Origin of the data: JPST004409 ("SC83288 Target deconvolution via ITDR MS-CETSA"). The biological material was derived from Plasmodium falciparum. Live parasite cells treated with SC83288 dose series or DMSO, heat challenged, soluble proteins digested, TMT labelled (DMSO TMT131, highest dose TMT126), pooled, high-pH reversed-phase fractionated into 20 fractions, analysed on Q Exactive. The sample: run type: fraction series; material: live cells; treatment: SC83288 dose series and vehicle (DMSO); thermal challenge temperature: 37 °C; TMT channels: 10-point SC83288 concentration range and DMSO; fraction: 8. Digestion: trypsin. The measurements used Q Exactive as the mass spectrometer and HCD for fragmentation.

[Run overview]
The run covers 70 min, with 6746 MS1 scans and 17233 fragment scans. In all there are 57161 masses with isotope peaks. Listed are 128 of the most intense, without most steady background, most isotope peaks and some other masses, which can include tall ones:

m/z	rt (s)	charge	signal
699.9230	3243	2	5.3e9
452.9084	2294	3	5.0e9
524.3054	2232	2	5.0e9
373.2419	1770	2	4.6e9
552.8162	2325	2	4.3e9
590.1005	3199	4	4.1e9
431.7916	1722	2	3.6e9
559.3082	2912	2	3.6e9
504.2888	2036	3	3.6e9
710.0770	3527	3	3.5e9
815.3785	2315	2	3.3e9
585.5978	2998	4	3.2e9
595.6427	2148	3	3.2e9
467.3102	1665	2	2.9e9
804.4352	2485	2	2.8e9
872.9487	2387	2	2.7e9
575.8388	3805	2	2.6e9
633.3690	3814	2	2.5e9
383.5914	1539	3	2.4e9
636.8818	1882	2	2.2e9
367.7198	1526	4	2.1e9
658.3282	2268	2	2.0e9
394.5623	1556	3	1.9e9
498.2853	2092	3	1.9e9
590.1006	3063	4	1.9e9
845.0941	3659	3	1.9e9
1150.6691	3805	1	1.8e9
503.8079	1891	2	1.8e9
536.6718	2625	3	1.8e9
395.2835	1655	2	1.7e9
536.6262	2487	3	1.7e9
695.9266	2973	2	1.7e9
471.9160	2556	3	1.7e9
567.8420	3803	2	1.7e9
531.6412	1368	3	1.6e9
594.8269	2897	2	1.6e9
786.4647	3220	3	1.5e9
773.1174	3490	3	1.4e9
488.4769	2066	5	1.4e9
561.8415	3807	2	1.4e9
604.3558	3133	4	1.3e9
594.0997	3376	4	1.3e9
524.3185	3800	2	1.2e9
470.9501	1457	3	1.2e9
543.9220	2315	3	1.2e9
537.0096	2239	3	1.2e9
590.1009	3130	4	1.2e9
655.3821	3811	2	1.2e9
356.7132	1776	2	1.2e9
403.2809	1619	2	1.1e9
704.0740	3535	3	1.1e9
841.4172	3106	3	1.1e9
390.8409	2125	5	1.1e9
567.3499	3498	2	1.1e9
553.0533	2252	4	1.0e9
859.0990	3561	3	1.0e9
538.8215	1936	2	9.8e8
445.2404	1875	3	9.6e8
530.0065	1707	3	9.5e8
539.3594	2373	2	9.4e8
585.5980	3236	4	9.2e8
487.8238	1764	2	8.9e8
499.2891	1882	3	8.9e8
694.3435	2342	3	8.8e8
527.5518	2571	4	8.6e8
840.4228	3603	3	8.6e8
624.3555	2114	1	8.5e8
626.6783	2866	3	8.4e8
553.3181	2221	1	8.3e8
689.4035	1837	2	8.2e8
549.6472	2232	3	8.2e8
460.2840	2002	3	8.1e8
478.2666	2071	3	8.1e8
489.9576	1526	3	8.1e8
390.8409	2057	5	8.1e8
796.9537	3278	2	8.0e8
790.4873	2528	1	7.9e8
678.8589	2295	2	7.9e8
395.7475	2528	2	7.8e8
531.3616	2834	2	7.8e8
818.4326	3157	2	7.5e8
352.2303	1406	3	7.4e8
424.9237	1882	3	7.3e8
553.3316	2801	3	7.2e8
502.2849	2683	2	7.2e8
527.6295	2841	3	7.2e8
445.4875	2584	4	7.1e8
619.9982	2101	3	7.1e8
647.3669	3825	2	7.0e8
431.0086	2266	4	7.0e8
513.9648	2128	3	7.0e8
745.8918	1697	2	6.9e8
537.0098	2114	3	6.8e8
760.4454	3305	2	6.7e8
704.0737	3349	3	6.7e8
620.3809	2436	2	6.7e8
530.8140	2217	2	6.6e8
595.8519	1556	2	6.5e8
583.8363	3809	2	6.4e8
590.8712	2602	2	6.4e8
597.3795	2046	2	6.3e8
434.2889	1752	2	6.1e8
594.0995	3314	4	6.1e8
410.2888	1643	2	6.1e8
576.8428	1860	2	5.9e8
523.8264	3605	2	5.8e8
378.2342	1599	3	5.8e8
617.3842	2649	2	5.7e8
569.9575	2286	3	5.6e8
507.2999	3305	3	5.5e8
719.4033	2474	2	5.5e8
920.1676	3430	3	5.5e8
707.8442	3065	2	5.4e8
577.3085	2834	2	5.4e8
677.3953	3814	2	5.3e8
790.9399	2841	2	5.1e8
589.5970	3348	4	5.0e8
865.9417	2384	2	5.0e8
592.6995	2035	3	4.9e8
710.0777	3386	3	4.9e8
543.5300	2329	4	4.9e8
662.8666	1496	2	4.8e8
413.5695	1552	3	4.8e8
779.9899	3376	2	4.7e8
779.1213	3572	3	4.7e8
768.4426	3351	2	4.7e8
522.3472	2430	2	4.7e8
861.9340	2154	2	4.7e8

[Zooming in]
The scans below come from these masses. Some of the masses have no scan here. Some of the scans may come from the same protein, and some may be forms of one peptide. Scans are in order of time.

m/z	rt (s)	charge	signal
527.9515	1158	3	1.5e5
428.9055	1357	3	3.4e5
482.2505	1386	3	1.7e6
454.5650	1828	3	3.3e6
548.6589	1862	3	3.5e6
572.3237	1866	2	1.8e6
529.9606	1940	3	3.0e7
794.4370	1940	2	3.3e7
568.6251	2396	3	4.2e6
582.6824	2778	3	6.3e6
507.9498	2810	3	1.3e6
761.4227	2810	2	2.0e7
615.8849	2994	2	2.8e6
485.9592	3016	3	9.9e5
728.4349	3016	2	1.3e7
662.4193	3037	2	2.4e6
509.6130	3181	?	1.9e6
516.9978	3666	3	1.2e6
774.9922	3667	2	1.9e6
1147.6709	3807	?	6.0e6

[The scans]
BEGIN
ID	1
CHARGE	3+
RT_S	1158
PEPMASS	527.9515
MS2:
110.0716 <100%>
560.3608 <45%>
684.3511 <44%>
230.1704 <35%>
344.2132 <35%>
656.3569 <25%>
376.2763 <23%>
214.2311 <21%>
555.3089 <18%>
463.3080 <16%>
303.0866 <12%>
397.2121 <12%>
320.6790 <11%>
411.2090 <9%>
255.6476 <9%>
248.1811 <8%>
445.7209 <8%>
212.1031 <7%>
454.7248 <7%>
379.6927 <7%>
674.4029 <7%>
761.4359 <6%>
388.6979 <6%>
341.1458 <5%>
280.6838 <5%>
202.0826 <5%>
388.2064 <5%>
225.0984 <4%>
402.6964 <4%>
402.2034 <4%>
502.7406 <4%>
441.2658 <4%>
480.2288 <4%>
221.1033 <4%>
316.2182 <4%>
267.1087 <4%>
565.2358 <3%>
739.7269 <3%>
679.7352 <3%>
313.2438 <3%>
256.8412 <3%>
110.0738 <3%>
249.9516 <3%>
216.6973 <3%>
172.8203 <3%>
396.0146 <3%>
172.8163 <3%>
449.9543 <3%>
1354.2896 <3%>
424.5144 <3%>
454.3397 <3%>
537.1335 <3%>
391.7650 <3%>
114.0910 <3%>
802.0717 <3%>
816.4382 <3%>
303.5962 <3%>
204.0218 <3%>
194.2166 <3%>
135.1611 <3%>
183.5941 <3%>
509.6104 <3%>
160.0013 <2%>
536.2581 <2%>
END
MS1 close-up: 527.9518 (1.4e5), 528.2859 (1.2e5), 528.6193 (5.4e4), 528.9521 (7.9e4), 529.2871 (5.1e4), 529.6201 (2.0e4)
Peaks accounted for: y1 +K[TMT6plex] 376.2763 | y2 +S 463.3080 | y3 +P 560.3608 | y3^2 280.6838 | y4 +N 674.4029 | y5 +S 761.4359 | b1 +[TMT6plex]-N 344.2132 | b2 +P 441.2658 | b3 +N 555.3089 | b4 +E 684.3511 | b5^2 +H 411.2090 | b6^2 +S 454.7248 | b5-H2O^2 402.2034 | b5-NH3^2 402.6964 | b6-H2O^2 445.7209 | b7-H2O^2 502.7406 | a1 316.2182 | a4 656.3569 | internal SN 202.0826 | internal PN 212.1031 | internal HS 225.0984 | internal EH 267.1087 | internal PNE 341.1458 | internal PNEHS 565.2358 | Imm-H 110.0716 | intact tag 230.1704
Call: [TMT6plex]-NPNEHSNPSK[TMT6plex] (99%)
Source protein: Ubiquitin carboxyl-terminal hydrolase 2, putative (PF3D7_0516700, Q8I3U1)

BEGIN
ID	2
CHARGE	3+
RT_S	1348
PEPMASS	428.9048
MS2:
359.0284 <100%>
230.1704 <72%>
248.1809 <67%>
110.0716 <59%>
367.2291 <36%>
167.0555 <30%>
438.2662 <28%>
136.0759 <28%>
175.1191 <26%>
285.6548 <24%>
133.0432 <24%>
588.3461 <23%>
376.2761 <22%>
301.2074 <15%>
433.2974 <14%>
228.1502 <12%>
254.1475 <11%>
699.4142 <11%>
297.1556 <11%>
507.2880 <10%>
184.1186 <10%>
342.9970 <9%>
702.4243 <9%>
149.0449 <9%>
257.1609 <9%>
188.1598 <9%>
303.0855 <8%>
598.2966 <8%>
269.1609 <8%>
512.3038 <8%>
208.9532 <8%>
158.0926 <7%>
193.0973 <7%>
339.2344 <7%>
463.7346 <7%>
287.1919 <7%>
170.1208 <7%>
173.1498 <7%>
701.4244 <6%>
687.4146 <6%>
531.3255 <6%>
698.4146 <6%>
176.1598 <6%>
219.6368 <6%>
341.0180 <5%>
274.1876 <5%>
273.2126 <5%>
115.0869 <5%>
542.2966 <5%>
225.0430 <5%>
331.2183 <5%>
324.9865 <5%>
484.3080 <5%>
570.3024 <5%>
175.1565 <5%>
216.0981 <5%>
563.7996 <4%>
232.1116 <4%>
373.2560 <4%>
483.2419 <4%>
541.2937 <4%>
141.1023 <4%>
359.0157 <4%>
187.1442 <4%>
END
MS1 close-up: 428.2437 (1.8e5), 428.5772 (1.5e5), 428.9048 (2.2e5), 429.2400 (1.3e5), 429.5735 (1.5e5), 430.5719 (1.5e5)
Peaks accounted for: y1 +R 175.1191 | y2 +V 274.1876 | y3 +V 373.2560 | y5 +GT 531.3255 | y6 +G 588.3461 | y7 +V 687.4146 | b1 +[TMT6plex]-H 367.2291 | b1^2 184.1186 | b2 +A 438.2662 | b2^2 219.6368 | b3 +C[Carbamidomethyl] 598.2966 | y1-NH3 158.0926 | y2-NH3 257.1609 | a1 339.2344 | a3 570.3024 | internal GGT 216.0981 | Imm-H 110.0716 | Imm-C(cam) 133.0432 | intact tag 230.1704
Call: [TMT6plex]-HAC[Carbamidomethyl]VGGTVVR (99%)
Source protein: RNA helicase (Q2PZH3)

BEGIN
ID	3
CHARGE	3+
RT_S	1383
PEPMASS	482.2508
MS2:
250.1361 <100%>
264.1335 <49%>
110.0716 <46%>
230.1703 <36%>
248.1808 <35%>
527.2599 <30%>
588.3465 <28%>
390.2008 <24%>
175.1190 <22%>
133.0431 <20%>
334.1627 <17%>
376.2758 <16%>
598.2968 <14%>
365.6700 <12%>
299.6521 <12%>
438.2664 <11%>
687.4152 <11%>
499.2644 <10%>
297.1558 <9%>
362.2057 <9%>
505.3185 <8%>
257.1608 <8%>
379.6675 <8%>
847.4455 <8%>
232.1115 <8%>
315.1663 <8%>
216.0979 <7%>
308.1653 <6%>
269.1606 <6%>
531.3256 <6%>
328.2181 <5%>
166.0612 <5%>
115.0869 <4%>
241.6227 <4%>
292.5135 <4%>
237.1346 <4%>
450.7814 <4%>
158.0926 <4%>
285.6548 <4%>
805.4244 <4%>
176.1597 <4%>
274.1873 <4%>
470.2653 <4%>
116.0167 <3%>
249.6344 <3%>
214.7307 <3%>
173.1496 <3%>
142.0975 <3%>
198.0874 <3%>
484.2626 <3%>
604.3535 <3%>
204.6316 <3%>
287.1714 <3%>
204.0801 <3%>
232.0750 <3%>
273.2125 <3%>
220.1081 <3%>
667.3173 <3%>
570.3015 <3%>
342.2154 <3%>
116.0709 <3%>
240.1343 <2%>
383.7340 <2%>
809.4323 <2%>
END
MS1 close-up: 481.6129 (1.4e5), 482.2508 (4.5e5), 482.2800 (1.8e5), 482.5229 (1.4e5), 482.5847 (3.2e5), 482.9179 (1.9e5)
Relative to scan 2, the neutral mass is about 160.04 Da heavier. Recurring here: scan 2's y1, y2, y5, y6 and y7. Moved by the same mass, divided by the ion's charge: that scan's b1 to 527.2599 (b2 here), b1^2 to 264.1335 (b2^2 here), b2 to 598.2968 (b3 here), b2^2 to 299.6521 (b3^2 here).
Peaks accounted for: y1 +R 175.1190 | y2 +V 274.1873 | y5 +GTV 531.3256 | y6 +G 588.3465 | y7 +V 687.4152 | y8 +C[Carbamidomethyl] 847.4455 | b1 +[TMT6plex]-C[Carbamidomethyl] 390.2008 | b2 +H 527.2599 | b2^2 264.1335 | b3 +A 598.2968 | b3^2 299.6521 | b4^2 +C[Carbamidomethyl] 379.6675 | y1-NH3 158.0926 | y2-NH3 257.1608 | a1 362.2057 | a2 499.2644 | a3 570.3015 | internal GGT-H2O 198.0874 | internal AC[Carbamidomethyl]-CO 204.0801 | internal GGT 216.0979 | internal AC[Carbamidomethyl] 232.0750 | internal VGGT 315.1663 | Imm-H 110.0716 | Imm-C(cam) 133.0431 | intact tag 230.1703
Call: [TMT6plex]-C[Carbamidomethyl]HAC[Carbamidomethyl]VGGTVVR (99%)
Source protein: RNA helicase (Q2PZH3)

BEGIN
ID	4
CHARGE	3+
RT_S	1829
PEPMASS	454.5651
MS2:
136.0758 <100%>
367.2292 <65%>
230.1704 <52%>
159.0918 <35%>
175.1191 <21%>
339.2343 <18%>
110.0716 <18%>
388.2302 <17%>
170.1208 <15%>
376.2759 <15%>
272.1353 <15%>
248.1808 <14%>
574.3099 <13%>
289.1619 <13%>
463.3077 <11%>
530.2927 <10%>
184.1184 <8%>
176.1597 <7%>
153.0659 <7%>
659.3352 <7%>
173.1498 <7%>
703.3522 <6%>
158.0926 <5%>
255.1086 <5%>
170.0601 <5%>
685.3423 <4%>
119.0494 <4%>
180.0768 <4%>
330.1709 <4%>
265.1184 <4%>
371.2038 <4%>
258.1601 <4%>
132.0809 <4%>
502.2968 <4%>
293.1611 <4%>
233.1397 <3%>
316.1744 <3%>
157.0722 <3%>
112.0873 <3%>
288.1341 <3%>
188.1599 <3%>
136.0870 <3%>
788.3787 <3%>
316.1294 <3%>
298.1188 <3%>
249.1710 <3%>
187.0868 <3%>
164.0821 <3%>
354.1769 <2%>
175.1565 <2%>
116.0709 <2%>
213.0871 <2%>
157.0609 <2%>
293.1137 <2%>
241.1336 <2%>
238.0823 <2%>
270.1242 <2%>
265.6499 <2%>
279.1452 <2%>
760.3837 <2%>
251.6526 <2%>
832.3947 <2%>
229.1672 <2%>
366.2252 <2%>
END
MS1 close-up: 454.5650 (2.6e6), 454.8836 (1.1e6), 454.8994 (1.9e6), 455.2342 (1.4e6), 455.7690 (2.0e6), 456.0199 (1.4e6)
Peaks accounted for: y1 +R 175.1191 | y2 +N 289.1619 | y3 +V 388.2302 | y4 +W 574.3099 | y5 +E 703.3522 | y6 +E 832.3947 | b1 +[TMT6plex]-H 367.2292 | b1^2 184.1184 | b2 +Y 530.2927 | b2^2 265.6499 | b3 +E 659.3352 | b3^2 330.1709 | b4 +E 788.3787 | y1-NH3 158.0926 | y2-NH3 272.1353 | y3-NH3 371.2038 | y4-NH3^2 279.1452 | y5-H2O 685.3423 | a1 339.2343 | a2 502.2968 | a4 760.3837 | internal YE-CO 265.1184 | internal EW-CO 288.1341 | internal YE 293.1137 | internal EW-H2O 298.1188 | internal EW 316.1294 | Imm-H 110.0716 | Imm-R-NH3 112.0873 | Imm-Y 136.0758 | Imm-W 159.0918 | intact tag 230.1704
Call: [TMT6plex]-HYEEWVNR (99%)
Source protein: Putative erythrocyte membrane protein (C5HEI9)

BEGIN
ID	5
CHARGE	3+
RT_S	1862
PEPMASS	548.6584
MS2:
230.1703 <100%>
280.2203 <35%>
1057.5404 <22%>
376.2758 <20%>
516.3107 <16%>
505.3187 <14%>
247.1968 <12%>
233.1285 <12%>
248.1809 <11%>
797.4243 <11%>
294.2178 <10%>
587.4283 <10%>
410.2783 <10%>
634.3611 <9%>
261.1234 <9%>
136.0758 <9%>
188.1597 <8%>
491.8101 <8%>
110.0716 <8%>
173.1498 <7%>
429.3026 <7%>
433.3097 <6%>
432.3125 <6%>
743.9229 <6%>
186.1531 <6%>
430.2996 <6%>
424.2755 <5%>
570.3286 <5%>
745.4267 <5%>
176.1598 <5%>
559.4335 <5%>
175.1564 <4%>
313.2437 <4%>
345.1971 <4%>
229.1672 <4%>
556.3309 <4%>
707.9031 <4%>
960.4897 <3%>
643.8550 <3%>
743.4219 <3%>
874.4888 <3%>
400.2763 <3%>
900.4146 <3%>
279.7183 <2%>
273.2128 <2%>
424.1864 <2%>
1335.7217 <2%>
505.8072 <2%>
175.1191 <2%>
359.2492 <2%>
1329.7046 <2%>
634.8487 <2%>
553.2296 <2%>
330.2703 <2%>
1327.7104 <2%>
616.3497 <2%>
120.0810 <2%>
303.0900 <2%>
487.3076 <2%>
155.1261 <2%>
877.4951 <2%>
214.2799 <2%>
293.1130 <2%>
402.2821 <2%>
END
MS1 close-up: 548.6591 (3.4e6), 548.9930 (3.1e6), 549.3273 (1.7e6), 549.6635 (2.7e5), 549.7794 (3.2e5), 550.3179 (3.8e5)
Peaks accounted for: y1 +K[TMT6plex] 376.2758 | y2 +E 505.3187 | y3 +E 634.3611 | y4 +Y 797.4243 | y5 +Y 960.4897 | y6 +P 1057.5404 | b1 +[TMT6plex]-K[TMT6plex] 587.4283 | b1^2 294.2178 | b3^2 +PY 424.2755 | b4^2 +Y 505.8072 | b5^2 +E 570.3286 | b6^2 +E 634.8487 | y1-NH3 359.2492 | y2-H2O 487.3076 | y3-H2O 616.3497 | a1 559.4335 | internal PYY 424.1864 | internal PYYE 553.2296 | Imm-Y 136.0758 | intact tag 230.1703
Call: [TMT6plex]-K[TMT6plex]PYYEEK[TMT6plex] (99%)
Source protein: Ubiquitin carboxyl-terminal hydrolase 2, putative (PF3D7_0516700, Q8I3U1)

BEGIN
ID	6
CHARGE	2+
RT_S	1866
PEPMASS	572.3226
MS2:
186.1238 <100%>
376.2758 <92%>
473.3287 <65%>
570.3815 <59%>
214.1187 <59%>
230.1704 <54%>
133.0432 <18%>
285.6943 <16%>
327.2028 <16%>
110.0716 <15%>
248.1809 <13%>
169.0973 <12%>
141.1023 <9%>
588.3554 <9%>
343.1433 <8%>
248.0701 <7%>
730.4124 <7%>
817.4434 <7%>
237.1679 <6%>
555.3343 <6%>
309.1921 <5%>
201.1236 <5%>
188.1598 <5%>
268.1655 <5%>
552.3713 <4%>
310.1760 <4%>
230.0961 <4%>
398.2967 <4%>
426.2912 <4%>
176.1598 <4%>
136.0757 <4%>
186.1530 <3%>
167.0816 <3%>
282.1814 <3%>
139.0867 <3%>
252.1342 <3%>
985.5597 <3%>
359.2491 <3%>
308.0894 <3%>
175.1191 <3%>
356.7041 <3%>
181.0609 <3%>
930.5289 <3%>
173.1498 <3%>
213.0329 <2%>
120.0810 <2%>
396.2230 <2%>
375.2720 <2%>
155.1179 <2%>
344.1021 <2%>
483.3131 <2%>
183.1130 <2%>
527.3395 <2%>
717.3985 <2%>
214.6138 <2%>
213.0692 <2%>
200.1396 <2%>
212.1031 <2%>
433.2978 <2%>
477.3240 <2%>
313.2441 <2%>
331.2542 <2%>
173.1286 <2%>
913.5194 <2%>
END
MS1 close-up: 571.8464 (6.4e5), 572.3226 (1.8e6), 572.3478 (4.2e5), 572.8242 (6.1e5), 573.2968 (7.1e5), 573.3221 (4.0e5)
Peaks accounted for: y1 +K[TMT6plex] 376.2758 | y2 +P 473.3287 | y3 +P 570.3815 | y4 +C[Carbamidomethyl] 730.4124 | y5 +S 817.4434 | y6 +L 930.5289 | b2 +NV 214.1187 | b3 +L 327.2028 | y1-NH3 359.2491 | y3-H2O 552.3713 | b3-H2O 309.1921 | b3-NH3 310.1760 | b4-H2O 396.2230 | a2 186.1238 | internal LS-CO 173.1286 | internal LS-H2O 183.1130 | internal LS 201.1236 | internal SC[Carbamidomethyl] 248.0701 | Imm-C(cam) 133.0432 | intact tag 230.1704
Call: NVLSC[Carbamidomethyl]PPK[TMT6plex] (99%)
Source protein: Putative erythrocyte membrane protein (C5HEI9)

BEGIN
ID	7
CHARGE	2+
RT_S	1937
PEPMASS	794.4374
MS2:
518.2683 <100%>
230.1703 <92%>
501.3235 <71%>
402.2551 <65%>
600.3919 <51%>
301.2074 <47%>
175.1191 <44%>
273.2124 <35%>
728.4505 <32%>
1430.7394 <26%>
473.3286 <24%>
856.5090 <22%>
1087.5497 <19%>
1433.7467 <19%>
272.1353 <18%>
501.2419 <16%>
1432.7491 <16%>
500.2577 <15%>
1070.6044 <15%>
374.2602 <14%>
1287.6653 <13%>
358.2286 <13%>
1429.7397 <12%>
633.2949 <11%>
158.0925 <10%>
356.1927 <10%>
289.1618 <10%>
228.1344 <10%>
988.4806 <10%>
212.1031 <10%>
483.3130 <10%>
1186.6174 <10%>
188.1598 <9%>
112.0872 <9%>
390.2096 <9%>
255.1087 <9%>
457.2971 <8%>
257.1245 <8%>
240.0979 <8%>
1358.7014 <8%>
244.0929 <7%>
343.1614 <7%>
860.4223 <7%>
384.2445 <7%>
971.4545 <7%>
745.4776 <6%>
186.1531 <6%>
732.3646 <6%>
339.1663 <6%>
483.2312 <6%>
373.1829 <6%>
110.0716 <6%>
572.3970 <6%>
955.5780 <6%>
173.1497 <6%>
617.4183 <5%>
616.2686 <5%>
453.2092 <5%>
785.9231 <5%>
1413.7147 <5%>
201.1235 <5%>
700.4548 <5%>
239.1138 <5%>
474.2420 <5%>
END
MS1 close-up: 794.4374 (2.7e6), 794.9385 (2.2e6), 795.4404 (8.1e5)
Peaks accounted for: y1 +R 175.1191 | y2 +N 289.1618 | y3 +T 390.2096 | y4 +Q 518.2683 | y5 +D 633.2949 | y6 +V 732.3646 | y7 +Q 860.4223 | y8 +Q 988.4806 | y9 +V 1087.5497 | y10 +V 1186.6174 | y11 +T 1287.6653 | b1 +[TMT6plex]-A 301.2074 | b2 +T 402.2551 | b3 +V 501.3235 | b4 +V 600.3919 | b5 +Q 728.4505 | b6 +Q 856.5090 | b7 +V 955.5780 | b8 +D 1070.6044 | y1-NH3 158.0925 | y2-NH3 272.1353 | y3-NH3 373.1829 | y4-H2O 500.2577 | y4-NH3 501.2419 | y5-NH3 616.2686 | y8-NH3 971.4545 | b2-H2O 384.2445 | b3-H2O 483.3130 | a1 273.2124 | a2 374.2602 | a3 473.3286 | a4 572.3970 | a5 700.4548 | prec-NH3^2 785.9231 | internal TV 201.1235 | internal VQ 228.1344 | internal DQ 244.0929 | internal QQ 257.1245 | internal QVD 343.1614 | internal VQQ 356.1927 | Imm-R-NH3 112.0872 | intact tag 230.1703
Call: [TMT6plex]-ATVVQQVDQTNR (99%)
Source protein: Putative erythrocyte membrane protein (C5HEI9)

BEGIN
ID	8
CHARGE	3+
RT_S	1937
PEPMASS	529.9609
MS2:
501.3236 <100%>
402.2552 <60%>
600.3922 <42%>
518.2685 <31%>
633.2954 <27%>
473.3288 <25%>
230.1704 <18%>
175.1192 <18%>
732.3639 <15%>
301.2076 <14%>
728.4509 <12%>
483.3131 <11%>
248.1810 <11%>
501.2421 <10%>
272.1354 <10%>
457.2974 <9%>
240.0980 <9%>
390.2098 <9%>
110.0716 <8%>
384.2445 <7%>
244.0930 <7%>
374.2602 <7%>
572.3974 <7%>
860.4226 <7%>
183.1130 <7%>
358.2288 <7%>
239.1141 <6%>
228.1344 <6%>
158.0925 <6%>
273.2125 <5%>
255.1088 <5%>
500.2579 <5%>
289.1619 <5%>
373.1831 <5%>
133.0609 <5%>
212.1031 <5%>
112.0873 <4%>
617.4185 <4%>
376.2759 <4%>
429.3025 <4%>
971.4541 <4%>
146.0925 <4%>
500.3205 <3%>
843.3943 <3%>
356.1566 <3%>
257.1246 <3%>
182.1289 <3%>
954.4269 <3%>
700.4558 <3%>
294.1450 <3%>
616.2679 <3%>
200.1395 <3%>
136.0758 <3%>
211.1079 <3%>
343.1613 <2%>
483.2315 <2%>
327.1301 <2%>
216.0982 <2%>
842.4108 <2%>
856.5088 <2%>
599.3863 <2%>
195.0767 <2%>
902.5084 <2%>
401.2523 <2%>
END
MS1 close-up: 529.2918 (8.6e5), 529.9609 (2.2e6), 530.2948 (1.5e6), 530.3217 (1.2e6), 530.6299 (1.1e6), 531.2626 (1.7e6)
The same neutral mass as scan 7, in a different charge state and at about the same time. Recurring here: that scan's b6, y1, y2, y3, y4, y5, y6 and y7.
Peaks accounted for: y1 +R 175.1192 | y2 +N 289.1619 | y3 +T 390.2098 | y4 +Q 518.2685 | y5 +D 633.2954 | y6 +V 732.3639 | y7 +Q 860.4226 | b1 +[TMT6plex]-A 301.2076 | b2 +T 402.2552 | b3 +V 501.3236 | b4 +V 600.3922 | b5 +Q 728.4509 | b6 +Q 856.5088 | y1-NH3 158.0925 | y2-NH3 272.1354 | y3-NH3 373.1831 | y4-H2O 500.2579 | y4-NH3 501.2421 | y5-NH3 616.2679 | y7-H2O 842.4108 | y7-NH3 843.3943 | y8-NH3 971.4541 | b2-H2O 384.2445 | b3-H2O 483.3131 | a1 273.2125 | a2 374.2602 | a3 473.3288 | a4 572.3974 | a5 700.4558 | internal VQ-CO 200.1395 | internal TN 216.0982 | internal VQ 228.1344 | internal DQ 244.0930 | internal QQ 257.1246 | internal QVD 343.1613 | Imm-R-NH3 112.0873 | intact tag 230.1704
Call: [TMT6plex]-ATVVQQVDQTNR (99%)
Source protein: Putative erythrocyte membrane protein (C5HEI9)

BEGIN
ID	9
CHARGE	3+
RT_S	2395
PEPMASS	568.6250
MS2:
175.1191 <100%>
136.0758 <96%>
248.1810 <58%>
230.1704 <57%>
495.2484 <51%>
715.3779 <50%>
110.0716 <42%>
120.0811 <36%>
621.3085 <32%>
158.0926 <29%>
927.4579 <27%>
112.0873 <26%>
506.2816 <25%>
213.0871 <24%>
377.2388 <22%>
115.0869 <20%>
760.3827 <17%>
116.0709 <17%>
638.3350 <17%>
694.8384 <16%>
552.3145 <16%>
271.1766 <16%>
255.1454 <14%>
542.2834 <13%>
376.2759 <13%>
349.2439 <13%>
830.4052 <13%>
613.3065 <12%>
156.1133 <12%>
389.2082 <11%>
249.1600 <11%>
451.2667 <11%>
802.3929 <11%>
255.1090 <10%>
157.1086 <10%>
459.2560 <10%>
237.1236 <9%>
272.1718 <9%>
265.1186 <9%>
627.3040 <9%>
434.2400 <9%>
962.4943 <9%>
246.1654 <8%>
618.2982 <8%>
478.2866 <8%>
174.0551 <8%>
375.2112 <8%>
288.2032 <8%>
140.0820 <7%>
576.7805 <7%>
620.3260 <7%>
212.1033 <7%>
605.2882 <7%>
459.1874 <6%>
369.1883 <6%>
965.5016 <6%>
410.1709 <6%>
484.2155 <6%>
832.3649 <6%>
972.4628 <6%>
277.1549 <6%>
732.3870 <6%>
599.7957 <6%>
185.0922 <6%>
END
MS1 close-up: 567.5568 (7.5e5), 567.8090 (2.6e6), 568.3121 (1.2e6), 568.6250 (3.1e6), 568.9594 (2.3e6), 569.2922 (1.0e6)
Peaks accounted for: y1 +R 175.1191 | y2 +L 288.2032 | y3 +Y 451.2667 | y4 +T 552.3145 | y5 +Y 715.3779 | y6 +D 830.4052 | y7 +P 927.4579 | y8^2 +R 542.2834 | y9^2 +D 599.7957 | b1 +[TMT6plex]-F 377.2388 | b2 +E 506.2816 | b3 +D 621.3085 | b4^2 +R 389.2082 | b6^2 +PD 495.2484 | b7^2 +Y 576.7805 | b8^2 +T 627.3040 | y1-H2O 157.1086 | y1-NH3 158.0926 | y2-NH3 271.1766 | y3-NH3 434.2400 | b4-NH3 760.3827 | b6-NH3 972.4628 | b8-H2O^2 618.2982 | a1 349.2439 | a2 478.2866 | internal PD-CO 185.0922 | internal PD 213.0871 | internal YT-CO 237.1236 | internal YL-CO 249.1600 | internal YT 265.1186 | internal YL 277.1549 | internal DRP 369.1883 | internal DRPD 484.2155 | Imm-R-NH3 112.0873 | Imm-F 120.0811 | Imm-Y 136.0758 | intact tag 230.1704
Call: [TMT6plex]-FEDRPDYTYLR (99%)
Source protein: Casein kinase I (CK1, Q8IHZ9)

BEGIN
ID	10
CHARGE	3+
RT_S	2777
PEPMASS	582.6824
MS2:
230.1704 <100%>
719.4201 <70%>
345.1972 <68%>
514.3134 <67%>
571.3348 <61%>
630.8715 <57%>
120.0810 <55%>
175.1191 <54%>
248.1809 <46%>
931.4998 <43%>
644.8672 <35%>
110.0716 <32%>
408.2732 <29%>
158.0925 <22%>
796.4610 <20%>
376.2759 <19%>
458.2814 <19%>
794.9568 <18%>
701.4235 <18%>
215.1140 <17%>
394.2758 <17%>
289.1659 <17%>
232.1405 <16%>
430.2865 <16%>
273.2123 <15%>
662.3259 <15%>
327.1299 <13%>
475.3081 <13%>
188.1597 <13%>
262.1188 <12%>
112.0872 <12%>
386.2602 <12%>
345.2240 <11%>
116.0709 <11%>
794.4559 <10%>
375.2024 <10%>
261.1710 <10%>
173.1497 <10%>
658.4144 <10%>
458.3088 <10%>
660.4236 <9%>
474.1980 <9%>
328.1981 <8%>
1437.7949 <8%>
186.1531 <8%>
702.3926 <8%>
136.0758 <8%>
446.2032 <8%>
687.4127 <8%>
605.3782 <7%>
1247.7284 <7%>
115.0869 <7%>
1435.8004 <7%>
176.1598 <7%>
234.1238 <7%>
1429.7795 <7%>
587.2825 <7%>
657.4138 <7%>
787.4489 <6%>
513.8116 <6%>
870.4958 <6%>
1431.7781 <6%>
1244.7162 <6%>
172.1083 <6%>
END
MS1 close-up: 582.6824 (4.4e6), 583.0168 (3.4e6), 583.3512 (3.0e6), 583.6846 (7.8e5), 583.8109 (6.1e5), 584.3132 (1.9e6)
Peaks accounted for: y1 +R 175.1191 | y2 +G 232.1405 | y3 +I 345.2240 | y4 +L 458.3088 | y5 +F 605.3782 | y6 +N 719.4201 | y8 +PD 931.4998 | b1 +[TMT6plex]-D 345.1972 | b2 +I 458.2814 | b3^2 +K[TMT6plex] 408.2732 | b5^2 +PD 514.3134 | b6^2 +N 571.3348 | b7^2 +F 644.8672 | y1-NH3 158.0925 | y2-NH3 215.1140 | y3-NH3 328.1981 | y6-NH3 702.3926 | a2 430.2865 | internal NF-CO 234.1238 | internal NF 262.1188 | internal PDN 327.1299 | internal NFL 375.2024 | internal PDNF 474.1980 | internal PDNFL 587.2825 | Imm-R-NH3 112.0872 | Imm-F 120.0810 | intact tag 230.1704
Call: [TMT6plex]-DIK[TMT6plex]PDNFLIGR (99%)
Source protein: Casein kinase I (CK1, Q8IHZ9)

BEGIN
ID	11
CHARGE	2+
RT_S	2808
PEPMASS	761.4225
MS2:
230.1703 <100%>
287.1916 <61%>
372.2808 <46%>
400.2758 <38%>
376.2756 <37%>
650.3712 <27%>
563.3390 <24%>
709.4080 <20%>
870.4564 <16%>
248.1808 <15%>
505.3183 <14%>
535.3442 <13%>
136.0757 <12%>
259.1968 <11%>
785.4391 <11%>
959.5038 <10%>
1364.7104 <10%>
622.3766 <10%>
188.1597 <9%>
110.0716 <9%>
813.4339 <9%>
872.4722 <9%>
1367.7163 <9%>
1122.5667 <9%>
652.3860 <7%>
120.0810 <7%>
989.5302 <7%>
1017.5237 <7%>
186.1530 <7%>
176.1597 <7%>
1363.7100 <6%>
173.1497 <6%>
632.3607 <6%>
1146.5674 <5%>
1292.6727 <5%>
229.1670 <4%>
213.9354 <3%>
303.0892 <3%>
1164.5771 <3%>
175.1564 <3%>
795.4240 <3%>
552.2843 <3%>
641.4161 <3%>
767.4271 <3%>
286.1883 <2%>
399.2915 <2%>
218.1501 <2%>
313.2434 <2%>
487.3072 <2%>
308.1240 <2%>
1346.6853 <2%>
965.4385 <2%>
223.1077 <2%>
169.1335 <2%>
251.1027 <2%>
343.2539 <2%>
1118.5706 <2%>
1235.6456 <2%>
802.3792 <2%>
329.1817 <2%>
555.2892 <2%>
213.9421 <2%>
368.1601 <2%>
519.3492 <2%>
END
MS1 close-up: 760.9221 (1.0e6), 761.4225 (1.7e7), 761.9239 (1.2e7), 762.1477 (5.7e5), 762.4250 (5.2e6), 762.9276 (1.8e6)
Peaks accounted for: y1 +K[TMT6plex] 376.2756 | y2 +E 505.3183 | y3 +F 652.3860 | y4 +G 709.4080 | y5 +Y 872.4722 | y6 +S 959.5038 | y7 +Y 1122.5667 | y8 +I 1235.6456 | b1 +[TMT6plex]-G 287.1916 | b2 +I 400.2758 | b3 +Y 563.3390 | b4 +S 650.3712 | b5 +Y 813.4339 | b6 +G 870.4564 | b7 +F 1017.5237 | b8 +E 1146.5674 | y2-H2O 487.3072 | b4-H2O 632.3607 | b5-H2O 795.4240 | a1 259.1968 | a2 372.2808 | a3 535.3442 | a4 622.3766 | a5 785.4391 | a7 989.5302 | a8 1118.5706 | internal YS-CO 223.1077 | internal YS 251.1027 | internal SYG 308.1240 | internal YGF 368.1601 | Imm-F 120.0810 | Imm-Y 136.0757 | intact tag 230.1703
Call: [TMT6plex]-GIYSYGFEK[TMT6plex] (99%)
Source protein: RNA helicase (Q2PZH3)

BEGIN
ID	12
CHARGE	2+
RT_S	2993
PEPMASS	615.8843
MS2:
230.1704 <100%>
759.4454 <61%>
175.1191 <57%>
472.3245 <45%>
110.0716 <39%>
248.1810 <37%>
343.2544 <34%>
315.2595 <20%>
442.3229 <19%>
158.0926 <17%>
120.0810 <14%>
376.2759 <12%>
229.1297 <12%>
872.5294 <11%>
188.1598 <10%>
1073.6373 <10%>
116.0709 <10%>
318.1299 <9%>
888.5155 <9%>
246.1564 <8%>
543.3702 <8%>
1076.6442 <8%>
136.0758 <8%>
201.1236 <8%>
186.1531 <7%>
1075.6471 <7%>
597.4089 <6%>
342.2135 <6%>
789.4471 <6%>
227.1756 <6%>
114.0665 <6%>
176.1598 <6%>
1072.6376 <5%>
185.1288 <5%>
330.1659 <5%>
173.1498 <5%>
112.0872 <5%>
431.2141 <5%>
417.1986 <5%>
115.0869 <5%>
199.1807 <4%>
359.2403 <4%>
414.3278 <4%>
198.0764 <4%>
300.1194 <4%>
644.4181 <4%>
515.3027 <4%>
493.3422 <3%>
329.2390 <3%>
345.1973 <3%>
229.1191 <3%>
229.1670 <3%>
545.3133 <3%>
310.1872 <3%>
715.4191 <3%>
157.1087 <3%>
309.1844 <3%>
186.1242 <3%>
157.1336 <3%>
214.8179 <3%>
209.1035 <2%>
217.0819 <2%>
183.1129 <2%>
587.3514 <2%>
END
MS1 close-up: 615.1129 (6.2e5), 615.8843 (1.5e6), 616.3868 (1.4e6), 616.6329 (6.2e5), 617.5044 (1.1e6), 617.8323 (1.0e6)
Peaks accounted for: y1 +R 175.1191 | y2 +A 246.1564 | y3 +L 359.2403 | y4 +L 472.3245 | y5 +D 587.3514 | y7 +TT 789.4471 | y8 +V 888.5155 | b1 +[TMT6plex]-L 343.2544 | b2 +V 442.3229 | b3 +T 543.3702 | b4 +T 644.4181 | b5 +D 759.4454 | b6 +L 872.5294 | y1-H2O 157.1087 | y1-NH3 158.0926 | y2-NH3 229.1297 | y3-NH3 342.2135 | a1 315.2595 | a2 414.3278 | internal LA-CO 157.1336 | internal VT-H2O 183.1129 | internal LA 185.1288 | internal LL-CO 199.1807 | internal VT 201.1236 | internal TD 217.0819 | internal LL 227.1756 | internal DL 229.1191 | internal TTD-H2O 300.1194 | internal TTD 318.1299 | internal TDL 330.1659 | internal VTTD 417.1986 | internal TTDL 431.2141 | Imm-R-NH3 112.0872 | intact tag 230.1704
Call: [TMT6plex]-LVTTDLLAR (99%)
Source protein: RNA helicase (Q2PZH3)

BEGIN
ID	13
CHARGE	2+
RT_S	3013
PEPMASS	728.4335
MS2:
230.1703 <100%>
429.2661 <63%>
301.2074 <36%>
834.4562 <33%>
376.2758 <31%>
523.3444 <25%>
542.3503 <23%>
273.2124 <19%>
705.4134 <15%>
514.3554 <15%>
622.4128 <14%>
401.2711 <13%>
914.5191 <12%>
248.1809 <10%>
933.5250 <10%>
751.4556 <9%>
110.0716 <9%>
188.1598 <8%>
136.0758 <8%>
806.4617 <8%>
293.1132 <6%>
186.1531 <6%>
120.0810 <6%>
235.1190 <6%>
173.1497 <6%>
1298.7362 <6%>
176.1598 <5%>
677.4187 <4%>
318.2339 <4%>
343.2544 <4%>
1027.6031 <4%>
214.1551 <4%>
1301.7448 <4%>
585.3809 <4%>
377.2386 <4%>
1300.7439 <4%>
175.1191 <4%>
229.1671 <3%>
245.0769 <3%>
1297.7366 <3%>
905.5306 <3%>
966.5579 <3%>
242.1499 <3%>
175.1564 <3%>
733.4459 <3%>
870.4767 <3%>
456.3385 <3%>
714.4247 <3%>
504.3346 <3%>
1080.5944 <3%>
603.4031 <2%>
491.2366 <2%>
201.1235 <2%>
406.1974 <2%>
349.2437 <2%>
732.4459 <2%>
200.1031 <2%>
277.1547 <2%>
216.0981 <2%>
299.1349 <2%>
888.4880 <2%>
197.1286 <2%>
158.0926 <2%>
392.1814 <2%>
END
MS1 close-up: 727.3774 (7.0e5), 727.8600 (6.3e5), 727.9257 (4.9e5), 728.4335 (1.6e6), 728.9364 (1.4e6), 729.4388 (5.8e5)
Peaks accounted for: y1 +K[TMT6plex] 376.2758 | y2 +F 523.3444 | y3 +V 622.4128 | y4 +E 751.4556 | y5 +Y 914.5191 | y6 +I 1027.6031 | b1 +[TMT6plex]-A 301.2074 | b2 +Q 429.2661 | b3 +I 542.3503 | b4 +Y 705.4134 | b5 +E 834.4562 | b6 +V 933.5250 | b7 +F 1080.5944 | y4-H2O 733.4459 | a1 273.2124 | a2 401.2711 | a3 514.3554 | a4 677.4187 | a5 806.4617 | a6 905.5306 | internal QI-CO 214.1551 | internal QI 242.1499 | internal IY 277.1547 | internal YE 293.1132 | internal YEV 392.1814 | internal IYE 406.1974 | Imm-F 120.0810 | Imm-Y 136.0758 | intact tag 230.1703
Call: [TMT6plex]-AQIYEVFK[TMT6plex] (99%)
Source protein: RNA helicase (Q2PZH3)

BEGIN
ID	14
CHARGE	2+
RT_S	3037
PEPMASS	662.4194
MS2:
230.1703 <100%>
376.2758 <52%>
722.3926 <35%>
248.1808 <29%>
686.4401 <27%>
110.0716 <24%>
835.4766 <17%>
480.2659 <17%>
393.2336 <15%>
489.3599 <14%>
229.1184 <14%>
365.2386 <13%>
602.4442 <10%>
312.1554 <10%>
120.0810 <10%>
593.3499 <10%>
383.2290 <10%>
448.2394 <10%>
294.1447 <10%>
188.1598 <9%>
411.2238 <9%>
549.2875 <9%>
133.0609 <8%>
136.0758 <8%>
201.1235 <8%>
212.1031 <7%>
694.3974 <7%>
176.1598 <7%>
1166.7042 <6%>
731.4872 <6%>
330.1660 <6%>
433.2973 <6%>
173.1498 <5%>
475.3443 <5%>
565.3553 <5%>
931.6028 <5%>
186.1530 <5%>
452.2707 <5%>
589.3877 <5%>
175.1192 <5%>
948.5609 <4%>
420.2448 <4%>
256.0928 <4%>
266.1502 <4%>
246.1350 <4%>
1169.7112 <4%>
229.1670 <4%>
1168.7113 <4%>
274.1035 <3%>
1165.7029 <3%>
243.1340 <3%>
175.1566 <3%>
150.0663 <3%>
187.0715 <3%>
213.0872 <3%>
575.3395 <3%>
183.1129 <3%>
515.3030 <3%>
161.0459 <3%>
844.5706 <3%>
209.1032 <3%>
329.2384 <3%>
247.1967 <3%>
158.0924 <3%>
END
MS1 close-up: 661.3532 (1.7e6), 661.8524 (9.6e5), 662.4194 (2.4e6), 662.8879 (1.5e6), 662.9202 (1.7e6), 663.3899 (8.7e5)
Peaks accounted for: y1 +K[TMT6plex] 376.2758 | y2 +I 489.3599 | y3 +L 602.4442 | y4 +E 731.4872 | y5 +L 844.5706 | y6 +S 931.6028 | b1 +[TMT6plex]-Y 393.2336 | b2 +S 480.2659 | b3 +L 593.3499 | b4 +E 722.3926 | b5 +L 835.4766 | b6 +I 948.5609 | b3-H2O 575.3395 | a1 365.2386 | a2 452.2707 | a3 565.3553 | a4 694.3974 | internal SLE-H2O 312.1554 | internal SLE 330.1660 | Imm-Y 136.0758 | intact tag 230.1703
Call: [TMT6plex]-YSLELIK[TMT6plex] (90%); else [TMT6plex]-YSIEILK[TMT6plex] (10%)
Source protein: Putative erythrocyte membrane protein (C5HEI9)

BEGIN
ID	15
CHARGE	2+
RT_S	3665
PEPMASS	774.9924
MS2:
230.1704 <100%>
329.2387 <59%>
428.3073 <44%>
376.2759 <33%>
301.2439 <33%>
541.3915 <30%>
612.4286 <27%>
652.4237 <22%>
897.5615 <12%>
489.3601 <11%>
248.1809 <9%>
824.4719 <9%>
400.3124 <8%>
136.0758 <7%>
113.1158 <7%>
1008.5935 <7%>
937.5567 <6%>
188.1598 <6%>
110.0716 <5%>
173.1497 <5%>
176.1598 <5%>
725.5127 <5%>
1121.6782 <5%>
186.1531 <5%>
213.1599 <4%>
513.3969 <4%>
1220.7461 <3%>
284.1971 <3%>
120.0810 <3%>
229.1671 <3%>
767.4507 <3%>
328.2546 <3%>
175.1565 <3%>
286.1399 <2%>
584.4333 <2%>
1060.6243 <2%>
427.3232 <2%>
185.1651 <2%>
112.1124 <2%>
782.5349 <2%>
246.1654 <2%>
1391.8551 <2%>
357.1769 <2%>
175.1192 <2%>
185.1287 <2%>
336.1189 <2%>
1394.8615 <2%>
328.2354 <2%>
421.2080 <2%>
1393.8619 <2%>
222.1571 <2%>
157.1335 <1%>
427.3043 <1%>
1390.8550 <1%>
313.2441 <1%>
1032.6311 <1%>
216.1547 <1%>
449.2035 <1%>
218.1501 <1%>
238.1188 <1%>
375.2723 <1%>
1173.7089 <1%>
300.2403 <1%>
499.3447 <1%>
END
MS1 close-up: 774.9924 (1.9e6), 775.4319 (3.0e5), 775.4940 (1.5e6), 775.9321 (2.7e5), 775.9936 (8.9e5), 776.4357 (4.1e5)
Peaks accounted for: y1 +K[TMT6plex] 376.2759 | y2 +L 489.3601 | y3 +Y 652.4237 | y4 +D 767.4507 | y5 +G 824.4719 | y6 +L 937.5567 | y7 +A 1008.5935 | y8 +L 1121.6782 | y9 +V 1220.7461 | b1 +[TMT6plex]-V 329.2387 | b2 +V 428.3073 | b3 +L 541.3915 | b4 +A 612.4286 | b5 +L 725.5127 | b6 +G 782.5349 | b7 +D 897.5615 | b8 +Y 1060.6243 | b9 +L 1173.7089 | a1 301.2439 | a2 400.3124 | a3 513.3969 | a4 584.4333 | a8 1032.6311 | internal LA-CO 157.1335 | internal LA 185.1287 | internal VL-CO 185.1651 | internal VL 213.1599 | internal VLA 284.1971 | internal LGD 286.1399 | internal GDY 336.1189 | internal ALGD 357.1769 | internal LGDY 449.2035 | Imm-Y 136.0758 | intact tag 230.1704
Call: [TMT6plex]-VVLALGDYLK[TMT6plex] (99%)
Source protein: RNA helicase (Q2PZH3)

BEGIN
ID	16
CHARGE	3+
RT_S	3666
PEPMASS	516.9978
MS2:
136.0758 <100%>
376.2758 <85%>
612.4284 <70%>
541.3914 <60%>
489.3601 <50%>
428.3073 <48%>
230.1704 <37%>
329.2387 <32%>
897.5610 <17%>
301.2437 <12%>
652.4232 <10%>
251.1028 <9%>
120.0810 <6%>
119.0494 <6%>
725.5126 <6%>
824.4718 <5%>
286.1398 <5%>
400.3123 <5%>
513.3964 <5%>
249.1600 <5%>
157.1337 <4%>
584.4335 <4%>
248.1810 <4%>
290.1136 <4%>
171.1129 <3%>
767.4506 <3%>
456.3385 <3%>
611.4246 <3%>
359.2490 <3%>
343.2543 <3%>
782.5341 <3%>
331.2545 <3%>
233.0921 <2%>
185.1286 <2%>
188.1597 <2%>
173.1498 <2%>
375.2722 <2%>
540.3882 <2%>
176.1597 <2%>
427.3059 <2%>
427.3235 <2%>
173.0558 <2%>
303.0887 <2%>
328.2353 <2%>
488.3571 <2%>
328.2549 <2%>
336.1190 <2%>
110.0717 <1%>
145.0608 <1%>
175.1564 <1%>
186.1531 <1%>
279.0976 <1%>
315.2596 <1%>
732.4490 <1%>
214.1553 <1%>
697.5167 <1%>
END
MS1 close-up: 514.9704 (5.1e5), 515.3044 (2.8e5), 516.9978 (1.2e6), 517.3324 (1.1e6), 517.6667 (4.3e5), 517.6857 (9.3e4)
The same neutral mass as scan 15, at another charge and at about the same time. The peaks in common include scan 15's b5, b6, b7, y1, y2, y3, y4 and y5.
Peaks accounted for: y1 +K[TMT6plex] 376.2758 | y2 +L 489.3601 | y3 +Y 652.4232 | y4 +D 767.4506 | y5 +G 824.4718 | b1 +[TMT6plex]-V 329.2387 | b2 +V 428.3073 | b3 +L 541.3914 | b4 +A 612.4284 | b5 +L 725.5126 | b6 +G 782.5341 | b7 +D 897.5610 | y1-NH3 359.2490 | a1 301.2437 | a2 400.3123 | a3 513.3964 | a4 584.4335 | a5 697.5167 | internal GD-CO 145.0608 | internal LA-CO 157.1337 | internal LG 171.1129 | internal GD 173.0558 | internal LA 185.1286 | internal DY-CO 251.1028 | internal DY 279.0976 | internal LGD 286.1398 | internal GDY 336.1190 | Imm-Y 136.0758 | intact tag 230.1704
Call: [TMT6plex]-VVLALGDYLK[TMT6plex] (99%)
Source protein: RNA helicase (Q2PZH3)

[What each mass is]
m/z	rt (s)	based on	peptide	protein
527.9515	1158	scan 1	[TMT6plex]-NPNEHSNPSK[TMT6plex]	Ubiquitin carboxyl-terminal hydrolase 2, putative (Q8I3U1)
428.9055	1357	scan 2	[TMT6plex]-HAC[Carbamidomethyl]VGGTVVR	RNA helicase (Q2PZH3)
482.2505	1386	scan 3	[TMT6plex]-C[Carbamidomethyl]HAC[Carbamidomethyl]VGGTVVR	RNA helicase (Q2PZH3)
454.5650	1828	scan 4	[TMT6plex]-HYEEWVNR	Putative erythrocyte membrane protein (C5HEI9)
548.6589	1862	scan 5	[TMT6plex]-K[TMT6plex]PYYEEK[TMT6plex]	Ubiquitin carboxyl-terminal hydrolase 2, putative (Q8I3U1)
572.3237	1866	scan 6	NVLSC[Carbamidomethyl]PPK[TMT6plex]	Putative erythrocyte membrane protein (C5HEI9)
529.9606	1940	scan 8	[TMT6plex]-ATVVQQVDQTNR	Putative erythrocyte membrane protein (C5HEI9)
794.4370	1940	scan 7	[TMT6plex]-ATVVQQVDQTNR	Putative erythrocyte membrane protein (C5HEI9)
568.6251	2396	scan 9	[TMT6plex]-FEDRPDYTYLR	CK1
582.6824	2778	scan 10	[TMT6plex]-DIK[TMT6plex]PDNFLIGR	CK1
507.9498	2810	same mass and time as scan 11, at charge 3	[TMT6plex]-GIYSYGFEK[TMT6plex]	RNA helicase (Q2PZH3)
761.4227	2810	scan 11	[TMT6plex]-GIYSYGFEK[TMT6plex]	RNA helicase (Q2PZH3)
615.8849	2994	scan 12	[TMT6plex]-LVTTDLLAR	RNA helicase (Q2PZH3)
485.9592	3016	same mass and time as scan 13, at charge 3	[TMT6plex]-AQIYEVFK[TMT6plex]	RNA helicase (Q2PZH3)
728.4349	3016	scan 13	[TMT6plex]-AQIYEVFK[TMT6plex]	RNA helicase (Q2PZH3)
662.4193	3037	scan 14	[TMT6plex]-YSLELIK[TMT6plex]	Putative erythrocyte membrane protein (C5HEI9)
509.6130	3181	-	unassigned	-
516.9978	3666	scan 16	[TMT6plex]-VVLALGDYLK[TMT6plex]	RNA helicase (Q2PZH3)
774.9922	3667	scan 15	[TMT6plex]-VVLALGDYLK[TMT6plex]	RNA helicase (Q2PZH3)
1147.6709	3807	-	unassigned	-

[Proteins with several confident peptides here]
- Scans 1 and 5: 2 peptides of Ubiquitin carboxyl-terminal hydrolase 2, putative (PF3D7_0516700, Q8I3U1). These scans cover residues 151-160 and 427-433 of its 1332 residues.
- Scans 2, 3, 11, 12, 13, 15 and 16: 6 peptides of RNA helicase (Q2PZH3). These scans cover residues 37-45, 110-119, 122-132, 184-191 and 316-324 of its 398 residues.
- Scans 4, 6, 7, 8 and 14: 4 peptides of Putative erythrocyte membrane protein (C5HEI9). These scans cover residues 123-130, 350-357, 463-474 and 513-519 of its 659 residues.
- Scans 9 and 10: 2 peptides of Casein kinase I (CK1, Q8IHZ9). These scans cover residues 128-138 and 260-270 of its 324 residues.